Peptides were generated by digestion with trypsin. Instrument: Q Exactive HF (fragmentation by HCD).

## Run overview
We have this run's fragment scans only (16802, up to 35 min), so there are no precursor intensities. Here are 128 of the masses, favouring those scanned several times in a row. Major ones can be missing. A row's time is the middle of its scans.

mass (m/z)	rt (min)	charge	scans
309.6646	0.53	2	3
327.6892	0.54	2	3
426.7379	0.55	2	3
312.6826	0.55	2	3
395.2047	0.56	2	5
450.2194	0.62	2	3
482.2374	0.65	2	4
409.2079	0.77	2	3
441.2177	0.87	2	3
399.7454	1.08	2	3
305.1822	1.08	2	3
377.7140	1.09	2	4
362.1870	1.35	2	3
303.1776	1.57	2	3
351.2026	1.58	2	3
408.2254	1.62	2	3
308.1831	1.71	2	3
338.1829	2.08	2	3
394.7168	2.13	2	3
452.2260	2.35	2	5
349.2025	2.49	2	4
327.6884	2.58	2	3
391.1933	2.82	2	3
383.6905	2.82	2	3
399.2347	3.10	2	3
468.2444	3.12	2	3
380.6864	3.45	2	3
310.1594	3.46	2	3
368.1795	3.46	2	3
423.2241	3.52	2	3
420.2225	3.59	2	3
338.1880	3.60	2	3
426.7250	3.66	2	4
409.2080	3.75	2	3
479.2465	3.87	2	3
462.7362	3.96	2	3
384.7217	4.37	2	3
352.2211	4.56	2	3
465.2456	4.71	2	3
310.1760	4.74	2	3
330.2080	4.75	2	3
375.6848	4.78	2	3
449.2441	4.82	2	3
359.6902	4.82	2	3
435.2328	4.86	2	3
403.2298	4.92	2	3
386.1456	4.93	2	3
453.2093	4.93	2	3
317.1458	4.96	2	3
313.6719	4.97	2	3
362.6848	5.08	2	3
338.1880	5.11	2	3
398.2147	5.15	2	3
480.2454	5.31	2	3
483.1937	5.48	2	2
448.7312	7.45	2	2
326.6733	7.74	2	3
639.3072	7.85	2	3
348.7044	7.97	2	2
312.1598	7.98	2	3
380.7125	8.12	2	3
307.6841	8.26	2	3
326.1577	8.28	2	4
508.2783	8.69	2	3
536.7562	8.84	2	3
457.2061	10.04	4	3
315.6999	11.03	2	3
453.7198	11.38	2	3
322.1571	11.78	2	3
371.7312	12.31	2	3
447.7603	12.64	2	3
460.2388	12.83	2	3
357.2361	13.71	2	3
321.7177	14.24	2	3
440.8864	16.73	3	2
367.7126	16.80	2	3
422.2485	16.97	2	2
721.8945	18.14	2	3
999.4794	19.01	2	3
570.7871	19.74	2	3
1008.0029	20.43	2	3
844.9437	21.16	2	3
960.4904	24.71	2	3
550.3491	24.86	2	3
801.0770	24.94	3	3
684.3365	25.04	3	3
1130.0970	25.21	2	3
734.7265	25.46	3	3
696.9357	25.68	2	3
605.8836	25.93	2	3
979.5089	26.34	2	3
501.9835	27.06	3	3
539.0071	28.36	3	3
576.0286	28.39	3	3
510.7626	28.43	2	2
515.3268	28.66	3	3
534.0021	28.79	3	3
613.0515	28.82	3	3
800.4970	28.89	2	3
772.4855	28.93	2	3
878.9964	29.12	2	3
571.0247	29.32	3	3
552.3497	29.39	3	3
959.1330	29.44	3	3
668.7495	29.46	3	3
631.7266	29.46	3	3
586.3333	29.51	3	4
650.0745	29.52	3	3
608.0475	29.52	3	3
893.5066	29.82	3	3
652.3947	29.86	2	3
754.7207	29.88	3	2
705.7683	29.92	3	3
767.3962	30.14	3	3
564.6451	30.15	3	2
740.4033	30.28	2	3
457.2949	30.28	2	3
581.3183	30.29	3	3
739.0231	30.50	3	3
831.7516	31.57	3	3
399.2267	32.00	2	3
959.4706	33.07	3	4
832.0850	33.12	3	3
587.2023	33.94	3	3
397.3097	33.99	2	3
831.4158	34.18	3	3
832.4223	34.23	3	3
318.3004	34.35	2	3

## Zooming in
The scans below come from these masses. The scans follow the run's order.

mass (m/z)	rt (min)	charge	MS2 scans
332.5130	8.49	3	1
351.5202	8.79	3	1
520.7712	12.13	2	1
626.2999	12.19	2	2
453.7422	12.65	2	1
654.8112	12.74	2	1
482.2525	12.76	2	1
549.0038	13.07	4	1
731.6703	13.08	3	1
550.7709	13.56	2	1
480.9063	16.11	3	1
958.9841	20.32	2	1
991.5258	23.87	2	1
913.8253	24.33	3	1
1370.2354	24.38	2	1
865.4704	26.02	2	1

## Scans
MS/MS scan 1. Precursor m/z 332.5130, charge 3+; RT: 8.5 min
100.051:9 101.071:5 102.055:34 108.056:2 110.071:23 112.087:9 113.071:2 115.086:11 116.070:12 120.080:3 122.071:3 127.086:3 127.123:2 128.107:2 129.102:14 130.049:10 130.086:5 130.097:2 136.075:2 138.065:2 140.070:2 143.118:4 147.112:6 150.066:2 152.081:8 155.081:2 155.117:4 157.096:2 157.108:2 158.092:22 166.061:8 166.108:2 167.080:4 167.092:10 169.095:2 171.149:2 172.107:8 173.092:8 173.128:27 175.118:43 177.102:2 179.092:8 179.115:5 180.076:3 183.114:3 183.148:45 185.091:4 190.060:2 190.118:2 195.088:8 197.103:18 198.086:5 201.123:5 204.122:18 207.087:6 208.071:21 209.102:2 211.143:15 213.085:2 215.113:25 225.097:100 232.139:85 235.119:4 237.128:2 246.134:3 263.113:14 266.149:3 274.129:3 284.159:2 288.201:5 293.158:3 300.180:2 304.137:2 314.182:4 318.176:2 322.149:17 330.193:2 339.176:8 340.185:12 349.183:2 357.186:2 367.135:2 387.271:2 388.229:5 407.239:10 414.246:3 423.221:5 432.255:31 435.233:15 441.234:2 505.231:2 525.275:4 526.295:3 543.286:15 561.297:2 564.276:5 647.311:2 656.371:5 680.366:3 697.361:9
Call: SHPIETVGR (confidence 0.99)
Matched peaks: imm E 102.06 | imm H 110.07 | imm R-NH3 112.09 | int(VG-CO) 129.10 | int(VG) 157.10 | y1-H2O 157.11 | y1-NH3 158.09 | y3++ 166.11 | int(TV-CO) 173.13 | y1 175.12 | int(TV-H2O) 183.11 | int(PI-CO) 183.15 | a2 197.10 | int(TV) 201.12 | b2-H2O 207.09 | int(PI) 211.14 | y2-NH3 215.11 | b2 225.10 | y2 232.14 | int(HP) 235.12 | b3-H2O 304.14 | y3-NH3 314.18 | b3 322.15 | int(PIE) 340.19 | a4 407.24 | y4-H2O 414.25 | y4 432.26 | b4 435.23 | int(PIET) 441.23 | y5-H2O 543.29 | y5 561.30 | b5 564.28 | b6-H2O 647.31 | y6-H2O 656.37

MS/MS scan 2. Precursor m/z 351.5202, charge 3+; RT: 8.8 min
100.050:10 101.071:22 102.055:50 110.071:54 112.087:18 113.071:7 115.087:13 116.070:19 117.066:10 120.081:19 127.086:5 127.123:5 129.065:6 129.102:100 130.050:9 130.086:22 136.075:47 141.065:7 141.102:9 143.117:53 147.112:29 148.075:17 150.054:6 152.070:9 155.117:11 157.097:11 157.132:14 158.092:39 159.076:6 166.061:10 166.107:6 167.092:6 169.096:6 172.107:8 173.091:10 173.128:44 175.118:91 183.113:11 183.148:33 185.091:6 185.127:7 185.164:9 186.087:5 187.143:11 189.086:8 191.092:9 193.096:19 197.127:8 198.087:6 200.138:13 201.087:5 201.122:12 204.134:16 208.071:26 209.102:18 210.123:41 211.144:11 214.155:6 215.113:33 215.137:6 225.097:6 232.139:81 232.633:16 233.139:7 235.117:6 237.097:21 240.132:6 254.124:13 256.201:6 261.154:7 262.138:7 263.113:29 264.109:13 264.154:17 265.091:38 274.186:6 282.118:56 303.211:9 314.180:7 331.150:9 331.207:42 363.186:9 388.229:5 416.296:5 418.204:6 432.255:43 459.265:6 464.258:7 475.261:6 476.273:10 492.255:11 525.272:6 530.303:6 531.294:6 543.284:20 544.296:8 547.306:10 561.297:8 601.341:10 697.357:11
Call: [+57.0215]-SHPIETVGR (confidence 0.35) or SH[+57.0215]PIETVGR (confidence 0.35) or other (confidence 0.30)
The doubt is over which residue is modified.
Matched peaks for the leading candidate: imm E 102.06 | imm H 110.07 | imm R-NH3 112.09 | a1 117.07 | y1-NH3 158.09 | y3++ 166.11 | y1 175.12 | y2-NH3 215.11 | y2 232.14 | a2 254.12 | b2-H2O 264.11 | b2 282.12 | y3-NH3 314.18 | y3 331.21 | y4 432.26 | a4 464.26 | b4 492.26 | y5-H2O 543.28 | y5 561.30

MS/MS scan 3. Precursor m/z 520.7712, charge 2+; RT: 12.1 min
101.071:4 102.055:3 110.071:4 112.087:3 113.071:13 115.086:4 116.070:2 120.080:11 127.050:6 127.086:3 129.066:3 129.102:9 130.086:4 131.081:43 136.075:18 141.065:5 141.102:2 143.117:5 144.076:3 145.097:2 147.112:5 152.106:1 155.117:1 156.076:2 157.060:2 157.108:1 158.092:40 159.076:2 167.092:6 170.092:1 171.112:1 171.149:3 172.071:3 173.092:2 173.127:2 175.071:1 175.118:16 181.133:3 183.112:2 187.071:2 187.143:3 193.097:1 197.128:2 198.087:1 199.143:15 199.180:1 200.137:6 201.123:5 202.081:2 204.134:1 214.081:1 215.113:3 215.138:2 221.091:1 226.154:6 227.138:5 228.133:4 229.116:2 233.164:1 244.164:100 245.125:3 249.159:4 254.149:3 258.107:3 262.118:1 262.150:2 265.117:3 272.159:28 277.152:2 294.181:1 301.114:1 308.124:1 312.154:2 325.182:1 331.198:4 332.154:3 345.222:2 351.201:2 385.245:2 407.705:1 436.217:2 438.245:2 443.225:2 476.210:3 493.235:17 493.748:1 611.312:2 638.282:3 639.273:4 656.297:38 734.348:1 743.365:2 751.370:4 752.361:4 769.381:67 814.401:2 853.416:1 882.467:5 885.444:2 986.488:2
Call: [+57.0215]-TIIDQHEK (confidence 0.75) or other (confidence 0.25)
Matched peaks: imm Q 101.07 | imm E 102.06 | imm H 110.07 | y1-H2O 129.10 | y1-NH3 130.09 | a1 131.08 | y1 147.11 | b1 159.08 | int(ID-CO) 201.12 | int(ID) 229.12 | a2 244.16 | b2-H2O 254.15 | b2 272.16 | b3 385.25 | y5-H2O 638.28 | y5-NH3 639.27 | y5 656.30 | y6-H2O 751.37 | y6-NH3 752.36 | y6 769.38 | y7 882.47

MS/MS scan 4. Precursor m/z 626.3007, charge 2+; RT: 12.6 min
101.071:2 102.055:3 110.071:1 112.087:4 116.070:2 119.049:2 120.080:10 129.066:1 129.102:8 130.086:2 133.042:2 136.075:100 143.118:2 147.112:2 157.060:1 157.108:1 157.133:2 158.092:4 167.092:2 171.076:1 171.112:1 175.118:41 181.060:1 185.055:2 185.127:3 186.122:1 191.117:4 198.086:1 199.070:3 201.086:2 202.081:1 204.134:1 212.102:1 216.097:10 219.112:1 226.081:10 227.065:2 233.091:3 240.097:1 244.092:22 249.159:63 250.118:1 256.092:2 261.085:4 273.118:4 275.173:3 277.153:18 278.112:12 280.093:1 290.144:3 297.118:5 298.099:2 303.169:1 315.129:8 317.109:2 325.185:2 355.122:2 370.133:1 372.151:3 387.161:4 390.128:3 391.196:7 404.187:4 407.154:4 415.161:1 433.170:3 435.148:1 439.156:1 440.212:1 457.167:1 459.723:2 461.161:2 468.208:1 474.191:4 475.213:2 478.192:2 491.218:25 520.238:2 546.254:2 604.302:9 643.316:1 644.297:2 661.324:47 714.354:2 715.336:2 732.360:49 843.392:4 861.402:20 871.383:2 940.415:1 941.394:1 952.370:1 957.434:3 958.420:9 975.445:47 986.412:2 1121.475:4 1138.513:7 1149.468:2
Call: LYNEAGISNDR (confidence 0.99)
Matched peaks: int(AG-CO) 101.07 | imm E 102.06 | imm R-NH3 112.09 | int(AG) 129.07 | imm Y 136.08 | int(GI-CO) 143.12 | y1-H2O 157.11 | y1-NH3 158.09 | int(GI) 171.11 | y1 175.12 | int(EA) 201.09 | int(SN) 202.08 | int(NE-CO) 216.10 | int(NE-H2O) 226.08 | int(NE) 244.09 | a2 249.16 | int(YN-CO) 250.12 | y2-NH3 273.12 | b2 277.15 | int(YN) 278.11 | y2 290.14 | int(NEA-H2O) 297.12 | int(NEA) 315.13 | int(SND) 317.11 | int(NEAG) 372.15 | y3-NH3 387.16 | b3 391.20 | y3 404.19 | int(YNE) 407.15 | y4-NH3 474.19 | int(YNEA) 478.19 | y4 491.22 | b4 520.24 | y5 604.30 | y6-H2O 643.32 | y6-NH3 644.30 | y6 661.32 | y7-H2O 714.35 | y7-NH3 715.34 | y7 732.36 | y8-H2O 843.39 | y8 861.40 | y9-H2O 957.43 | y9-NH3 958.42 | y9 975.45 | y10-NH3 1121.48 | y10 1138.51

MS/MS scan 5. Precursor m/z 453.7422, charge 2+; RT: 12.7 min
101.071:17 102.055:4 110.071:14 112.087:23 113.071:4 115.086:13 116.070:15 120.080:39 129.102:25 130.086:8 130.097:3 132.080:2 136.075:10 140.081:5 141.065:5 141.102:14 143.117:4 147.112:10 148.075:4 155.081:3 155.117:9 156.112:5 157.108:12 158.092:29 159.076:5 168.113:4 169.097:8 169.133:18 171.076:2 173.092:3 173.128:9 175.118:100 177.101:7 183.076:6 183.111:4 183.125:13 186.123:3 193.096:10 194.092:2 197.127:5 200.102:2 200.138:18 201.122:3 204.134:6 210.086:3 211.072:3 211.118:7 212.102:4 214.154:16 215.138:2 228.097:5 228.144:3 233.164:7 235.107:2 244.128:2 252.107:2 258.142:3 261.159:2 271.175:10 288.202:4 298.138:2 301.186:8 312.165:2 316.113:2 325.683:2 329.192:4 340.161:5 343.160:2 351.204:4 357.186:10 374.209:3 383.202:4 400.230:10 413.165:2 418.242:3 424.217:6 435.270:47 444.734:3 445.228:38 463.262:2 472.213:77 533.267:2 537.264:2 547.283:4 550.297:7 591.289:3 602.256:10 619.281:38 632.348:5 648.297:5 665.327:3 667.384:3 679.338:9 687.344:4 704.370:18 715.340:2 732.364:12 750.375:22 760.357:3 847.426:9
Call: RAEDFLR (confidence 0.99)
Matched peaks: imm E 102.06 | imm R-NH3 112.09 | imm F 120.08 | y1-H2O 157.11 | y1-NH3 158.09 | y1 175.12 | b2-NH3 211.12 | b4-NH3++ 228.10 | b2 228.14 | int(FL-CO) 233.16 | int(FL) 261.16 | y2-NH3 271.18 | y2 288.20 | int(AED) 316.11 | a3 329.19 | b3-NH3 340.16 | b3 357.19 | y3-NH3 418.24 | y3 435.27 | p-H2O++ 444.73 | p-NH3++ 445.23 | b4 472.21 | y4-NH3 533.27 | y4 550.30 | a5 591.29 | b5-NH3 602.26 | b5 619.28 | y5 679.34 | a6 704.37 | b6-NH3 715.34 | b6 732.36 | y6 750.38

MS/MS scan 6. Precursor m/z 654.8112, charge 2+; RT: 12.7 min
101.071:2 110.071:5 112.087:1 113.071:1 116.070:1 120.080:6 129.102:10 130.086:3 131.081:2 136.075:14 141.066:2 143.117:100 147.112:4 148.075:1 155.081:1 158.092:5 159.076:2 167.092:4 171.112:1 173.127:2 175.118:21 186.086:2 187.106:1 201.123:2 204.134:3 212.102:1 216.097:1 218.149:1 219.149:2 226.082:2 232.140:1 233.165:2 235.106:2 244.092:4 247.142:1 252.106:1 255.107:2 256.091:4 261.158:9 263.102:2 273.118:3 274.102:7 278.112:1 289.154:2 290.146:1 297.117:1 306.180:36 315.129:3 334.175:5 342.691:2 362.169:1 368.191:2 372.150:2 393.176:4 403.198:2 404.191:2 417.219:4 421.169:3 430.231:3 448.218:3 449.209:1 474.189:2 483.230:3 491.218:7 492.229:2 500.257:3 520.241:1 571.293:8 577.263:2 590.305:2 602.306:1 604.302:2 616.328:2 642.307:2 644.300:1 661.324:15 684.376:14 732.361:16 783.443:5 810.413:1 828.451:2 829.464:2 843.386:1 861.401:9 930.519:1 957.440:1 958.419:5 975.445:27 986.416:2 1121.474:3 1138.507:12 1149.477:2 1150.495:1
Relative to scan 4, this peptide measures about 57.02 Da heavier. The peaks in common include that scan's y3, y4, y5, y6, y7, y8, y9 and y10. Moved by the same mass: that scan's b2 to 334.18, b3 to 448.22, b4 to 577.26.
Call: [+57.0215]-LYNEAGISNDR (confidence 0.85) or other (confidence 0.15)
Matched peaks: imm R-NH3 112.09 | imm Y 136.08 | a1 143.12 | y1-NH3 158.09 | b1 171.11 | int(IS-CO) 173.13 | y1 175.12 | int(IS) 201.12 | int(NE-CO) 216.10 | int(NE-H2O) 226.08 | int(NE) 244.09 | y2-NH3 273.12 | int(YN) 278.11 | y2 290.15 | int(NEA-H2O) 297.12 | a2 306.18 | int(NEA) 315.13 | b2 334.18 | int(NEAG) 372.15 | y3 404.19 | b3 448.22 | y4-NH3 474.19 | y4 491.22 | b4 577.26 | y5 604.30 | y6-NH3 644.30 | y6 661.32 | y7 732.36 | y8-H2O 843.39 | y8 861.40 | y9-H2O 957.44 | y9-NH3 958.42 | y9 975.45 | y10-NH3 1121.47 | y10 1138.51

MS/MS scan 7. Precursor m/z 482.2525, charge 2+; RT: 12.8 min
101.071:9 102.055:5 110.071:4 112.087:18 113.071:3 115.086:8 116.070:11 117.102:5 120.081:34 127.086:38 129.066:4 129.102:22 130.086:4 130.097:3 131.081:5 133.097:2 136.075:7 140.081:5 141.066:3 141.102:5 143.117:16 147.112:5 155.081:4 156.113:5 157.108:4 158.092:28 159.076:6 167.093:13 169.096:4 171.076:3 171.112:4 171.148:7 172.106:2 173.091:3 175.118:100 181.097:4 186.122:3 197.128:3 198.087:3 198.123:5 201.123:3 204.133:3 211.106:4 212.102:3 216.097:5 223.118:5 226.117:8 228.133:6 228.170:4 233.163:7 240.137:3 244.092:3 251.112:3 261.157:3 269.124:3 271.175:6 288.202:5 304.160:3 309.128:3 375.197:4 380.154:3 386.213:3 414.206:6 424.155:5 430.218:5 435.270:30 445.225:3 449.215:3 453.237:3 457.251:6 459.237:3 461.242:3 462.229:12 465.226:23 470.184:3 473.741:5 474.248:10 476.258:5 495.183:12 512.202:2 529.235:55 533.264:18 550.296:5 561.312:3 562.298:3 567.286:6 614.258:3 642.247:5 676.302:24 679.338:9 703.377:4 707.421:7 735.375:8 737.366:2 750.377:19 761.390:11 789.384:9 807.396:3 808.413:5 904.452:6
Compared with scan 5, the neutral mass is about 57.02 Da heavier. Shared peaks include that scan's y1, y2, y3, y4, y5 and y6. Moved by the same mass: that scan's b3 to 414.21, b4 to 529.24, b5 to 676.30, b6 to 789.38.
Call: [+57.0215]-RAEDFLR (confidence 0.65) or other (confidence 0.35)
Matched peaks: imm E 102.06 | imm R-NH3 112.09 | imm F 120.08 | y1-H2O 157.11 | y1-NH3 158.09 | y1 175.12 | int(FL-CO) 233.16 | int(FL) 261.16 | y2-NH3 271.18 | y2 288.20 | a3 386.21 | b3 414.21 | y3 435.27 | p-NH3++ 473.74 | b4 529.24 | y4-NH3 533.26 | y4 550.30 | b5 676.30 | y5 679.34 | y6 750.38 | a6 761.39 | b6 789.38

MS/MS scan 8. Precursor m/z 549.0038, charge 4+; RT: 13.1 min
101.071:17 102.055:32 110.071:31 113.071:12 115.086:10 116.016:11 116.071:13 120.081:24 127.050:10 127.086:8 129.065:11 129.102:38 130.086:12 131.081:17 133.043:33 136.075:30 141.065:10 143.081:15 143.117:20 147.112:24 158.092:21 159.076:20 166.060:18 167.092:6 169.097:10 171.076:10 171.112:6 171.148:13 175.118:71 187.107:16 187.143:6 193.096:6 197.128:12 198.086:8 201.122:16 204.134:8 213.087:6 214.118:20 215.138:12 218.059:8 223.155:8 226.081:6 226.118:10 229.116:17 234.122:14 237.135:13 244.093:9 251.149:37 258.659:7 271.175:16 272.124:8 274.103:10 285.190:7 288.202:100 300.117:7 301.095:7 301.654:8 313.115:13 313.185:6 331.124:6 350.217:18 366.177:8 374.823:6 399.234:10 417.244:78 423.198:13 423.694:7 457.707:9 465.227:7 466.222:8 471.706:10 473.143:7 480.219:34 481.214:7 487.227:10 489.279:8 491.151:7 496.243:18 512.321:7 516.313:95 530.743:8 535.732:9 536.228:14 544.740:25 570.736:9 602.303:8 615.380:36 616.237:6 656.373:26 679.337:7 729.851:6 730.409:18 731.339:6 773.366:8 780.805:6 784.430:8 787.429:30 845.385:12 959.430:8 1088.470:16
Call: LHVHDENNEC[+57.0215]GTGDVVEIR (confidence 0.99)
Matched peaks: imm E 102.06 | imm H 110.07 | int(GT-CO) 131.08 | imm C(cam) 133.04 | int(GT-H2O) 141.07 | y1-NH3 158.09 | int(GT) 159.08 | y1 175.12 | int(VE-CO) 201.12 | int(C[+57.0215]G) 218.06 | a2 223.16 | int(EN-H2O) 226.08 | int(VE) 229.12 | int(HV) 237.14 | int(EN) 244.09 | b2 251.15 | y4++ 258.66 | y2-NH3 271.18 | int(GDV) 272.12 | int(TGD) 274.10 | y2 288.20 | b5++ 301.65 | int(GTGD) 331.12 | b3 350.22 | b6++ 366.18 | y3-H2O 399.23 | y3 417.24 | b7++ 423.20 | b8-NH3++ 471.71 | b8++ 480.22 | y4 516.31 | b9-H2O++ 535.73 | b9-NH3++ 536.23 | b9++ 544.74 | b5 602.30 | y5 615.38 | b10-NH3++ 616.24 | y6 730.41 | b6 731.34 | b14-H2O++ 780.81 | y7 787.43 | b7 845.39 | b8 959.43 | b9 1088.47

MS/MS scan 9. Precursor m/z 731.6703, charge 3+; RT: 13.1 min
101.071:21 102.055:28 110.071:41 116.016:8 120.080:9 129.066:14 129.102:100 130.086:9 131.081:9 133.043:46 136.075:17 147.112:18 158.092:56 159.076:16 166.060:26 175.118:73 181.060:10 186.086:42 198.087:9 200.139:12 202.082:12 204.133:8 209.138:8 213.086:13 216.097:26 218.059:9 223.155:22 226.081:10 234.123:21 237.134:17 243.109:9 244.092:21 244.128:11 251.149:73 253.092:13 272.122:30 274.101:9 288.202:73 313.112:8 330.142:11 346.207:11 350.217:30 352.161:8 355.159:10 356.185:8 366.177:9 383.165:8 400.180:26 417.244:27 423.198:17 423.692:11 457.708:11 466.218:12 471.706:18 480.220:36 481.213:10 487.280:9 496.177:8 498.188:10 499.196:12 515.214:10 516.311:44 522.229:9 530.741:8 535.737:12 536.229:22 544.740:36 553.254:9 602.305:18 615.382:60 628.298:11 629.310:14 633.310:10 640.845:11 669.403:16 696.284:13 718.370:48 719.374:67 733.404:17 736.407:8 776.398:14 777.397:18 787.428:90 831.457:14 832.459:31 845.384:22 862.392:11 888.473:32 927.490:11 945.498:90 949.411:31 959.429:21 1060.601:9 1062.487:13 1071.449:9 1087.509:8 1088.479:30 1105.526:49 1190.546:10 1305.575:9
The same neutral mass as scan 8, at another charge and at about the same time. Shared peaks include scan 8's b9, b9++, y1, y2, y3, y4, y5 and y7.
Call: LHVHDENNEC[+57.0215]GTGDVVEIR (confidence 0.99)
Matched peaks: imm E 102.06 | imm H 110.07 | int(GT-CO) 131.08 | imm C(cam) 133.04 | y1-NH3 158.09 | int(GT) 159.08 | y1 175.12 | int(GTG-H2O) 198.09 | int(HV-CO) 209.14 | int(GTG) 216.10 | int(C[+57.0215]G) 218.06 | a2 223.16 | int(EN-H2O) 226.08 | int(HV) 237.13 | int(EN) 244.09 | b2 251.15 | int(HD) 253.09 | int(GDV) 272.12 | int(TGD) 274.10 | y2 288.20 | b3 350.22 | int(VHD) 352.16 | b6++ 366.18 | y3 417.24 | b7++ 423.20 | b8-NH3++ 471.71 | b8++ 480.22 | b4 487.28 | int(HDEN) 496.18 | y4 516.31 | b9-H2O++ 535.74 | b9-NH3++ 536.23 | b9++ 544.74 | b5 602.31 | y5 615.38 | y7 787.43 | b7 845.38 | y8 888.47 | y9-H2O 927.49 | y9 945.50 | b8 959.43 | b9-NH3 1071.45 | y10-H2O 1087.51 | b9 1088.48 | y10 1105.53

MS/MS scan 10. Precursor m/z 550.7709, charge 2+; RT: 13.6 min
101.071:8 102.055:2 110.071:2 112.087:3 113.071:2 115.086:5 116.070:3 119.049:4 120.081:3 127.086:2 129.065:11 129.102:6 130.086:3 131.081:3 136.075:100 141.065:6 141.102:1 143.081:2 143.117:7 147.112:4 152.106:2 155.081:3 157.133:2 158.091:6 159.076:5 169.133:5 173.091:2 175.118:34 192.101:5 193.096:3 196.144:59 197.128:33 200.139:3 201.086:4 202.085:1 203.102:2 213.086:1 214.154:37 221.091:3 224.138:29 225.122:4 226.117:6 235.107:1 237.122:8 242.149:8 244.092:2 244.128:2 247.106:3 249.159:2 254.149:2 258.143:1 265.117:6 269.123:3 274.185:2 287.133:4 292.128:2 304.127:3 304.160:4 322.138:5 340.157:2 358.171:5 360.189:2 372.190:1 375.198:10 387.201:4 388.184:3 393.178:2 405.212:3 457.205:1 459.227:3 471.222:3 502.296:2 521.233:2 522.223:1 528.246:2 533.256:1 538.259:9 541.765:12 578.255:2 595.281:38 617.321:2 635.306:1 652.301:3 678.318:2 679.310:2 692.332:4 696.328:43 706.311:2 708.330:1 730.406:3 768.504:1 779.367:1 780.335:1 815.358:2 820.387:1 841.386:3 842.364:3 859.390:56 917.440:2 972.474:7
Call: QLYTGYAER (confidence 0.99)
Matched peaks: a1 101.07 | imm E 102.06 | imm R-NH3 112.09 | int(TG-CO) 131.08 | imm Y 136.08 | int(TG-H2O) 141.07 | y1-NH3 158.09 | int(TG) 159.08 | int(AE-CO) 173.09 | y1 175.12 | int(GY-CO) 193.10 | int(AE) 201.09 | a2 214.15 | int(GY) 221.09 | b2-H2O 224.14 | b2-NH3 225.12 | int(YA) 235.11 | int(YT-CO) 237.12 | b2 242.15 | int(YT-H2O) 247.11 | int(YT) 265.12 | y2-NH3 287.13 | int(GYA) 292.13 | int(YTG-H2O) 304.13 | y2 304.16 | int(YTG) 322.14 | y6-NH3++ 340.16 | y3-NH3 358.17 | y3 375.20 | b3-H2O 387.20 | b3-NH3 388.18 | int(TGYA) 393.18 | b3 405.21 | y4-NH3 521.23 | y4 538.26 | p-H2O++ 541.77 | y5-NH3 578.26 | y5 595.28 | y6-H2O 678.32 | y6 696.33 | b6-H2O 708.33 | b7-H2O 779.37 | y7-H2O 841.39 | y7-NH3 842.36 | y7 859.39 | y8 972.47

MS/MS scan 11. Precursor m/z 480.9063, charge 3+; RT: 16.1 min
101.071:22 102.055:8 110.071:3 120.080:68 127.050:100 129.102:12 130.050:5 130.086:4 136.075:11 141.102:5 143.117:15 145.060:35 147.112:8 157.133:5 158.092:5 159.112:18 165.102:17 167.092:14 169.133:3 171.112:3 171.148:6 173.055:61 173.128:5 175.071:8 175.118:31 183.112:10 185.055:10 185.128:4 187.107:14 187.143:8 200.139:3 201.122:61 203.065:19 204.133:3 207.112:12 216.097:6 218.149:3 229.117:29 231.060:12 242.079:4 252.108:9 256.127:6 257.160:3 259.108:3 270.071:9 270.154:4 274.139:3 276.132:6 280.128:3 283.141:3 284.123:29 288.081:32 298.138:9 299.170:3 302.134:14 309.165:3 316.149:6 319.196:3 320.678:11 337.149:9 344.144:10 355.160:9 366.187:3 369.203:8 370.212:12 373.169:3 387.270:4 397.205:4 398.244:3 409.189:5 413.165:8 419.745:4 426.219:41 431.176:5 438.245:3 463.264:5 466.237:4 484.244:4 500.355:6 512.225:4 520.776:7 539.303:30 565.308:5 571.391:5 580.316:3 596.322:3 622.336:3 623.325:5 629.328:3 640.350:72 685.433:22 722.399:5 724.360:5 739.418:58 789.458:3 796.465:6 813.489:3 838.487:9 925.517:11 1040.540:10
Call: GDDLDSVVTLGH[+57.0215]R (confidence 0.75) or other (confidence 0.25)
Matched peaks: imm H 110.07 | a2 145.06 | y1-NH3 158.09 | b2 173.06 | y1 175.12 | b3-H2O 270.07 | y4++ 270.15 | int(DSV-H2O) 284.12 | b3 288.08 | int(LDS-H2O) 298.14 | int(DSV) 302.13 | int(LDS) 316.15 | y5++ 320.68 | int(DDL) 344.14 | y6++ 370.21 | y3-NH3 409.19 | y7++ 419.75 | y3 426.22 | int(DLDS) 431.18 | y8++ 463.26 | int(TLGH[+57.0215]) 466.24 | y9++ 520.78 | y4 539.30 | y5-H2O 622.34 | y5-NH3 623.33 | y5 640.35 | y6 739.42 | y7 838.49 | y8 925.52 | y9 1040.54

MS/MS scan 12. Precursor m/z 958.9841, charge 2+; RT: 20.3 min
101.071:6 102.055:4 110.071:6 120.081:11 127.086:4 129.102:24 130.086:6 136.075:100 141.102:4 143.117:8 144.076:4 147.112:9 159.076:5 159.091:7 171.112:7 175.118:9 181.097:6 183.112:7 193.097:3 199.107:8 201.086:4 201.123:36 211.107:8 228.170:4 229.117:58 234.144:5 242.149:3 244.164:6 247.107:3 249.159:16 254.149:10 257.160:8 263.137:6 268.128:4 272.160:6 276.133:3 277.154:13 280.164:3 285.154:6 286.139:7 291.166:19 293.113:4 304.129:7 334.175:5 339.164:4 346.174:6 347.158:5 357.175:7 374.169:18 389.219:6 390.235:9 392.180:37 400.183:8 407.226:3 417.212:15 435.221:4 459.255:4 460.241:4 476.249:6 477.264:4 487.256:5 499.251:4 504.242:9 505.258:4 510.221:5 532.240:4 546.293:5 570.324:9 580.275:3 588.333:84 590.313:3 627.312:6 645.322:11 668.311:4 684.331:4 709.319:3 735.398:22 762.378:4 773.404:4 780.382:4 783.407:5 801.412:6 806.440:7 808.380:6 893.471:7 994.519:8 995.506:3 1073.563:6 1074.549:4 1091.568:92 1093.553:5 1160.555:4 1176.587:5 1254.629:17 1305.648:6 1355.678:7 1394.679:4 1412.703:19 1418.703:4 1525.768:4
Call: EVYLGTYPTSAFPTVGSK (confidence 0.99)
Matched peaks: a1 102.06 | imm F 120.08 | y1-H2O 129.10 | y1-NH3 130.09 | imm Y 136.08 | int(LG-CO) 143.12 | y1 147.11 | int(GT) 159.08 | int(LG) 171.11 | int(PT-H2O) 181.10 | int(PT) 199.11 | a2 201.12 | b2-H2O 211.11 | b2 229.12 | y2 234.14 | int(YL-CO) 249.16 | int(LGT-H2O) 254.15 | int(VY) 263.14 | int(PTS-H2O) 268.13 | int(LGT) 272.16 | int(YL) 277.15 | int(PTS) 286.14 | y3 291.17 | int(YLG) 334.18 | int(FPT) 346.17 | int(PTSA) 357.18 | b3-H2O 374.17 | y4 390.24 | b3 392.18 | int(AFPT) 417.21 | int(YLGT) 435.22 | b4-H2O 487.26 | int(PTSAF) 504.24 | b4 505.26 | y11++ 546.29 | y6-H2O 570.32 | y6 588.33 | b6-H2O 645.32 | y7 735.40 | y8 806.44 | b7-H2O 808.38 | y9 893.47 | y10 994.52 | y11-H2O 1073.56 | y11-NH3 1074.55 | y11 1091.57 | y12 1254.63 | y13 1355.68 | y14-H2O 1394.68 | y14 1412.70 | y15 1525.77

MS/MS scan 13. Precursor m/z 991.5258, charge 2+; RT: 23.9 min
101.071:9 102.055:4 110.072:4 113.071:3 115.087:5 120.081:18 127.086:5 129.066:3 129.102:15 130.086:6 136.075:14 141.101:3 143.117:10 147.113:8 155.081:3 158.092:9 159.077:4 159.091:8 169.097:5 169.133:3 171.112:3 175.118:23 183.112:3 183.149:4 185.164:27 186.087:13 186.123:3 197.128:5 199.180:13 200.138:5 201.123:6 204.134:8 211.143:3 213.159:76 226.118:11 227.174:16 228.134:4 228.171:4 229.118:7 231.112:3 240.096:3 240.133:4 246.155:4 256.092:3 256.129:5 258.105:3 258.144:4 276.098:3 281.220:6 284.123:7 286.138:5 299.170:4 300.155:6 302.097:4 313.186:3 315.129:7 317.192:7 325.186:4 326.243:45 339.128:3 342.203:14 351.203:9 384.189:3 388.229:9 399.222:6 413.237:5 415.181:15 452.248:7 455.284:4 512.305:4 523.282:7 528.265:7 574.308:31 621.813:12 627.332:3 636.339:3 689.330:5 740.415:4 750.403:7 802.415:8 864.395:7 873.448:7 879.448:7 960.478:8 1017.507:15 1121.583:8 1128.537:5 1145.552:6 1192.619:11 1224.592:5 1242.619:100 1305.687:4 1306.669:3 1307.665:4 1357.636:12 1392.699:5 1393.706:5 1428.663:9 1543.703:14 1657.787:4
Call: VLLLDADPQGSALDWAAAR (confidence 0.90)
Matched peaks: imm Q 101.07 | y1-NH3 158.09 | int(SA) 159.08 | imm W 159.09 | y1 175.12 | a2 185.16 | int(QG) 186.09 | int(LL-CO) 199.18 | int(LD-CO) 201.12 | b2 213.16 | int(PQ) 226.12 | int(LL) 227.17 | int(LD) 229.12 | y2 246.16 | int(ADP) 284.12 | int(LDA) 300.16 | int(DAD) 302.10 | y3 317.19 | b3 326.24 | int(LLD) 342.20 | y4 388.23 | int(LLDA) 413.24 | int(LDAD) 415.18 | int(LLLD) 455.28 | y5 574.31 | y12++ 621.81 | y6 689.33 | b7 740.42 | y7 802.42 | y8 873.45 | y9 960.48 | y10 1017.51 | y11-NH3 1128.54 | y11 1145.55 | y12-H2O 1224.59 | y12 1242.62 | y13 1357.64 | y14 1428.66 | y15 1543.70

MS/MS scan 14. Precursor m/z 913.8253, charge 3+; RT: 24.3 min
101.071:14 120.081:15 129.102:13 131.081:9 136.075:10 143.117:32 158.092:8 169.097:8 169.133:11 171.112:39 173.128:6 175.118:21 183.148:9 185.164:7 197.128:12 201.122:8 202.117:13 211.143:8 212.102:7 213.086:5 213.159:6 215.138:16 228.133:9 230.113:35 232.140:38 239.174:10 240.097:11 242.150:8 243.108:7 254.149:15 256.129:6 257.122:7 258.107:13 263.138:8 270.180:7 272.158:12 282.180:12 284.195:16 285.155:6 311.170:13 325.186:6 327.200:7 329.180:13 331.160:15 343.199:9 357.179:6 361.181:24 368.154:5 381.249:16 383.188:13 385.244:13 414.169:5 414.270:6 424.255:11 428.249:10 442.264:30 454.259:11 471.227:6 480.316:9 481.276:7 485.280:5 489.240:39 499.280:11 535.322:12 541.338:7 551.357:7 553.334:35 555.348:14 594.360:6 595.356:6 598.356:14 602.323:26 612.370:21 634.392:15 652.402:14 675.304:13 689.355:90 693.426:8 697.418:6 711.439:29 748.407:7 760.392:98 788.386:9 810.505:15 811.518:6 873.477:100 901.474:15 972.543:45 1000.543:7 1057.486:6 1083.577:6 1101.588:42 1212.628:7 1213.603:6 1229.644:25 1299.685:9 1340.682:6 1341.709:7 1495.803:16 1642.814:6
Call: AVITGLGVVSSIGNNQQEVLASLQEGR (confidence 0.99)
Matched peaks: imm Q 101.07 | a2 143.12 | y1-NH3 158.09 | b2 171.11 | int(SI-CO) 173.13 | y1 175.12 | int(VI-CO) 185.16 | int(IT-H2O) 197.13 | int(SI) 201.12 | int(VI) 213.16 | int(IT) 215.14 | int(GLG) 228.13 | int(QE-CO) 230.11 | y2 232.14 | int(QE-H2O) 240.10 | int(LQ) 242.15 | int(NQ) 243.11 | int(ITG-H2O) 254.15 | int(QQ) 257.12 | int(QE) 258.11 | int(LGV) 270.18 | int(ITG) 272.16 | b3 284.20 | int(IGN) 285.16 | int(SLQ-H2O) 311.17 | int(GLGV) 327.20 | int(SLQ) 329.18 | int(GVVS) 343.20 | int(QEV) 357.18 | y3 361.18 | b4 385.24 | int(GNNQ) 414.17 | a5 414.27 | b5-H2O 424.26 | b5 442.26 | y4-H2O 471.23 | y4 489.24 | b6 555.35 | b7-H2O 594.36 | y5 602.32 | b7 612.37 | y6 689.36 | b8-H2O 693.43 | b8 711.44 | y7 760.39 | b9 810.51 | y8 873.48 | y9 972.54 | y10-H2O 1083.58 | y10 1101.59 | y11-NH3 1212.63 | y11 1229.64 | y12-NH3 1340.68 | y15 1642.81

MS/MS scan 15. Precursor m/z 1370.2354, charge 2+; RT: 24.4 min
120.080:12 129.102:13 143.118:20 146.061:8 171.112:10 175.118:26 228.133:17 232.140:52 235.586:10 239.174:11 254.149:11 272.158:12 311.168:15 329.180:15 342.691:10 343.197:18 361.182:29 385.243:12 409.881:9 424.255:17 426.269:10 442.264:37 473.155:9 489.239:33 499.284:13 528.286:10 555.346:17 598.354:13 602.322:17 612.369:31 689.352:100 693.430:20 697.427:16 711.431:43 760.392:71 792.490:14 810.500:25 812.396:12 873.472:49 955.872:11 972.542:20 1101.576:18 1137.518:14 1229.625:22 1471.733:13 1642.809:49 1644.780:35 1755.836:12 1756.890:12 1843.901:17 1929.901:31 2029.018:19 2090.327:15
The same neutral mass as scan 14, at another charge and at about the same time. The peaks in common include that scan's y4, y5, y6, y7, y8, y9, y10 and y15.
Call: AVITGLGVVSSIGNNQQEVLASLQEGR (confidence 0.98)
Matched peaks: a2 143.12 | b2 171.11 | y1 175.12 | int(GLG) 228.13 | y2 232.14 | int(ITG-H2O) 254.15 | int(ITG) 272.16 | int(SLQ-H2O) 311.17 | int(SLQ) 329.18 | int(GVVS) 343.20 | y3 361.18 | b4 385.24 | b5-H2O 424.26 | b5 442.26 | y4 489.24 | b6 555.35 | y5 602.32 | b7 612.37 | y6 689.35 | b8-H2O 693.43 | b8 711.43 | y7 760.39 | b9-H2O 792.49 | b9 810.50 | y8 873.47 | y9 972.54 | y10 1101.58 | y13 1471.73 | y15 1642.81 | y19 2029.02

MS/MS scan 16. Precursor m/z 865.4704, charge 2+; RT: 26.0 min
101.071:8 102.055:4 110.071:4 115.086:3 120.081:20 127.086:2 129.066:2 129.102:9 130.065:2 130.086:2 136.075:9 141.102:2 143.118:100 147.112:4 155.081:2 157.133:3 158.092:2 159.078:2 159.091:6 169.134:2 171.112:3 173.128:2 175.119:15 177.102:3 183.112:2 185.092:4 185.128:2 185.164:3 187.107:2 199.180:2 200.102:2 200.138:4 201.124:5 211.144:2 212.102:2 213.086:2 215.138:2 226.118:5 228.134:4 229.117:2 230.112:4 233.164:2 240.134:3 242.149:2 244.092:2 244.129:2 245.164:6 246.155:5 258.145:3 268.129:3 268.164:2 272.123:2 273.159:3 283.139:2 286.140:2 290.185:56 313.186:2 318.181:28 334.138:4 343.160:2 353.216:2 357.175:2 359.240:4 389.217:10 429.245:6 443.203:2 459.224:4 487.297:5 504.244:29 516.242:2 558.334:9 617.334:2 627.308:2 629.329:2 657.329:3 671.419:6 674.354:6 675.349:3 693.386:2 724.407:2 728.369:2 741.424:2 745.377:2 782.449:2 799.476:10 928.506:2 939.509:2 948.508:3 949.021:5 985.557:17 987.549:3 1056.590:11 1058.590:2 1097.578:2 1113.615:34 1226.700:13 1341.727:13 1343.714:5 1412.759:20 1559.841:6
Call: [+57.0215]-IFADLGAWQIAQLAR (confidence 0.85) or other (confidence 0.15)
Matched peaks: imm Q 101.07 | imm F 120.08 | int(GA) 129.07 | a1 143.12 | int(IA-CO) 157.13 | y1-NH3 158.09 | imm W 159.09 | b1 171.11 | y1 175.12 | int(IA) 185.13 | int(AQ) 200.10 | int(DL-CO) 201.12 | int(DL) 229.12 | int(QI) 242.15 | y2 246.16 | int(DLG) 286.14 | a2 290.19 | int(QIA) 313.19 | b2 318.18 | int(FAD) 334.14 | int(ADLG) 357.18 | y3 359.24 | b3 389.22 | int(GAWQ) 443.20 | y4 487.30 | b4 504.24 | y5 558.33 | b5 617.33 | y6 671.42 | b6 674.35 | y7-NH3 782.45 | y7 799.48 | y8 985.56 | y9 1056.59 | y10 1113.62 | y11 1226.70 | y12 1341.73 | y13 1412.76 | y14 1559.84

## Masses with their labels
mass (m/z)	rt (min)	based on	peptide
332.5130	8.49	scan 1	SHPIETVGR
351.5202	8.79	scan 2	[+57.0215]-SHPIETVGR (only a guess)
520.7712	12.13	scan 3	[+57.0215]-TIIDQHEK (uncertain)
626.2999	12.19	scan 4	LYNEAGISNDR
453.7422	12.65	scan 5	RAEDFLR
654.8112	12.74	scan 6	[+57.0215]-LYNEAGISNDR
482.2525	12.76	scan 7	[+57.0215]-RAEDFLR (uncertain)
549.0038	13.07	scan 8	LHVHDENNEC[+57.0215]GTGDVVEIR
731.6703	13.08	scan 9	LHVHDENNEC[+57.0215]GTGDVVEIR
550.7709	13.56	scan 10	QLYTGYAER
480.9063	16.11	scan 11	GDDLDSVVTLGH[+57.0215]R (uncertain)
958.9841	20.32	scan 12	EVYLGTYPTSAFPTVGSK
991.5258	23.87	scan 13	VLLLDADPQGSALDWAAAR
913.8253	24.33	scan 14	AVITGLGVVSSIGNNQQEVLASLQEGR
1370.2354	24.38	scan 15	AVITGLGVVSSIGNNQQEVLASLQEGR
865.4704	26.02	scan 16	[+57.0215]-IFADLGAWQIAQLAR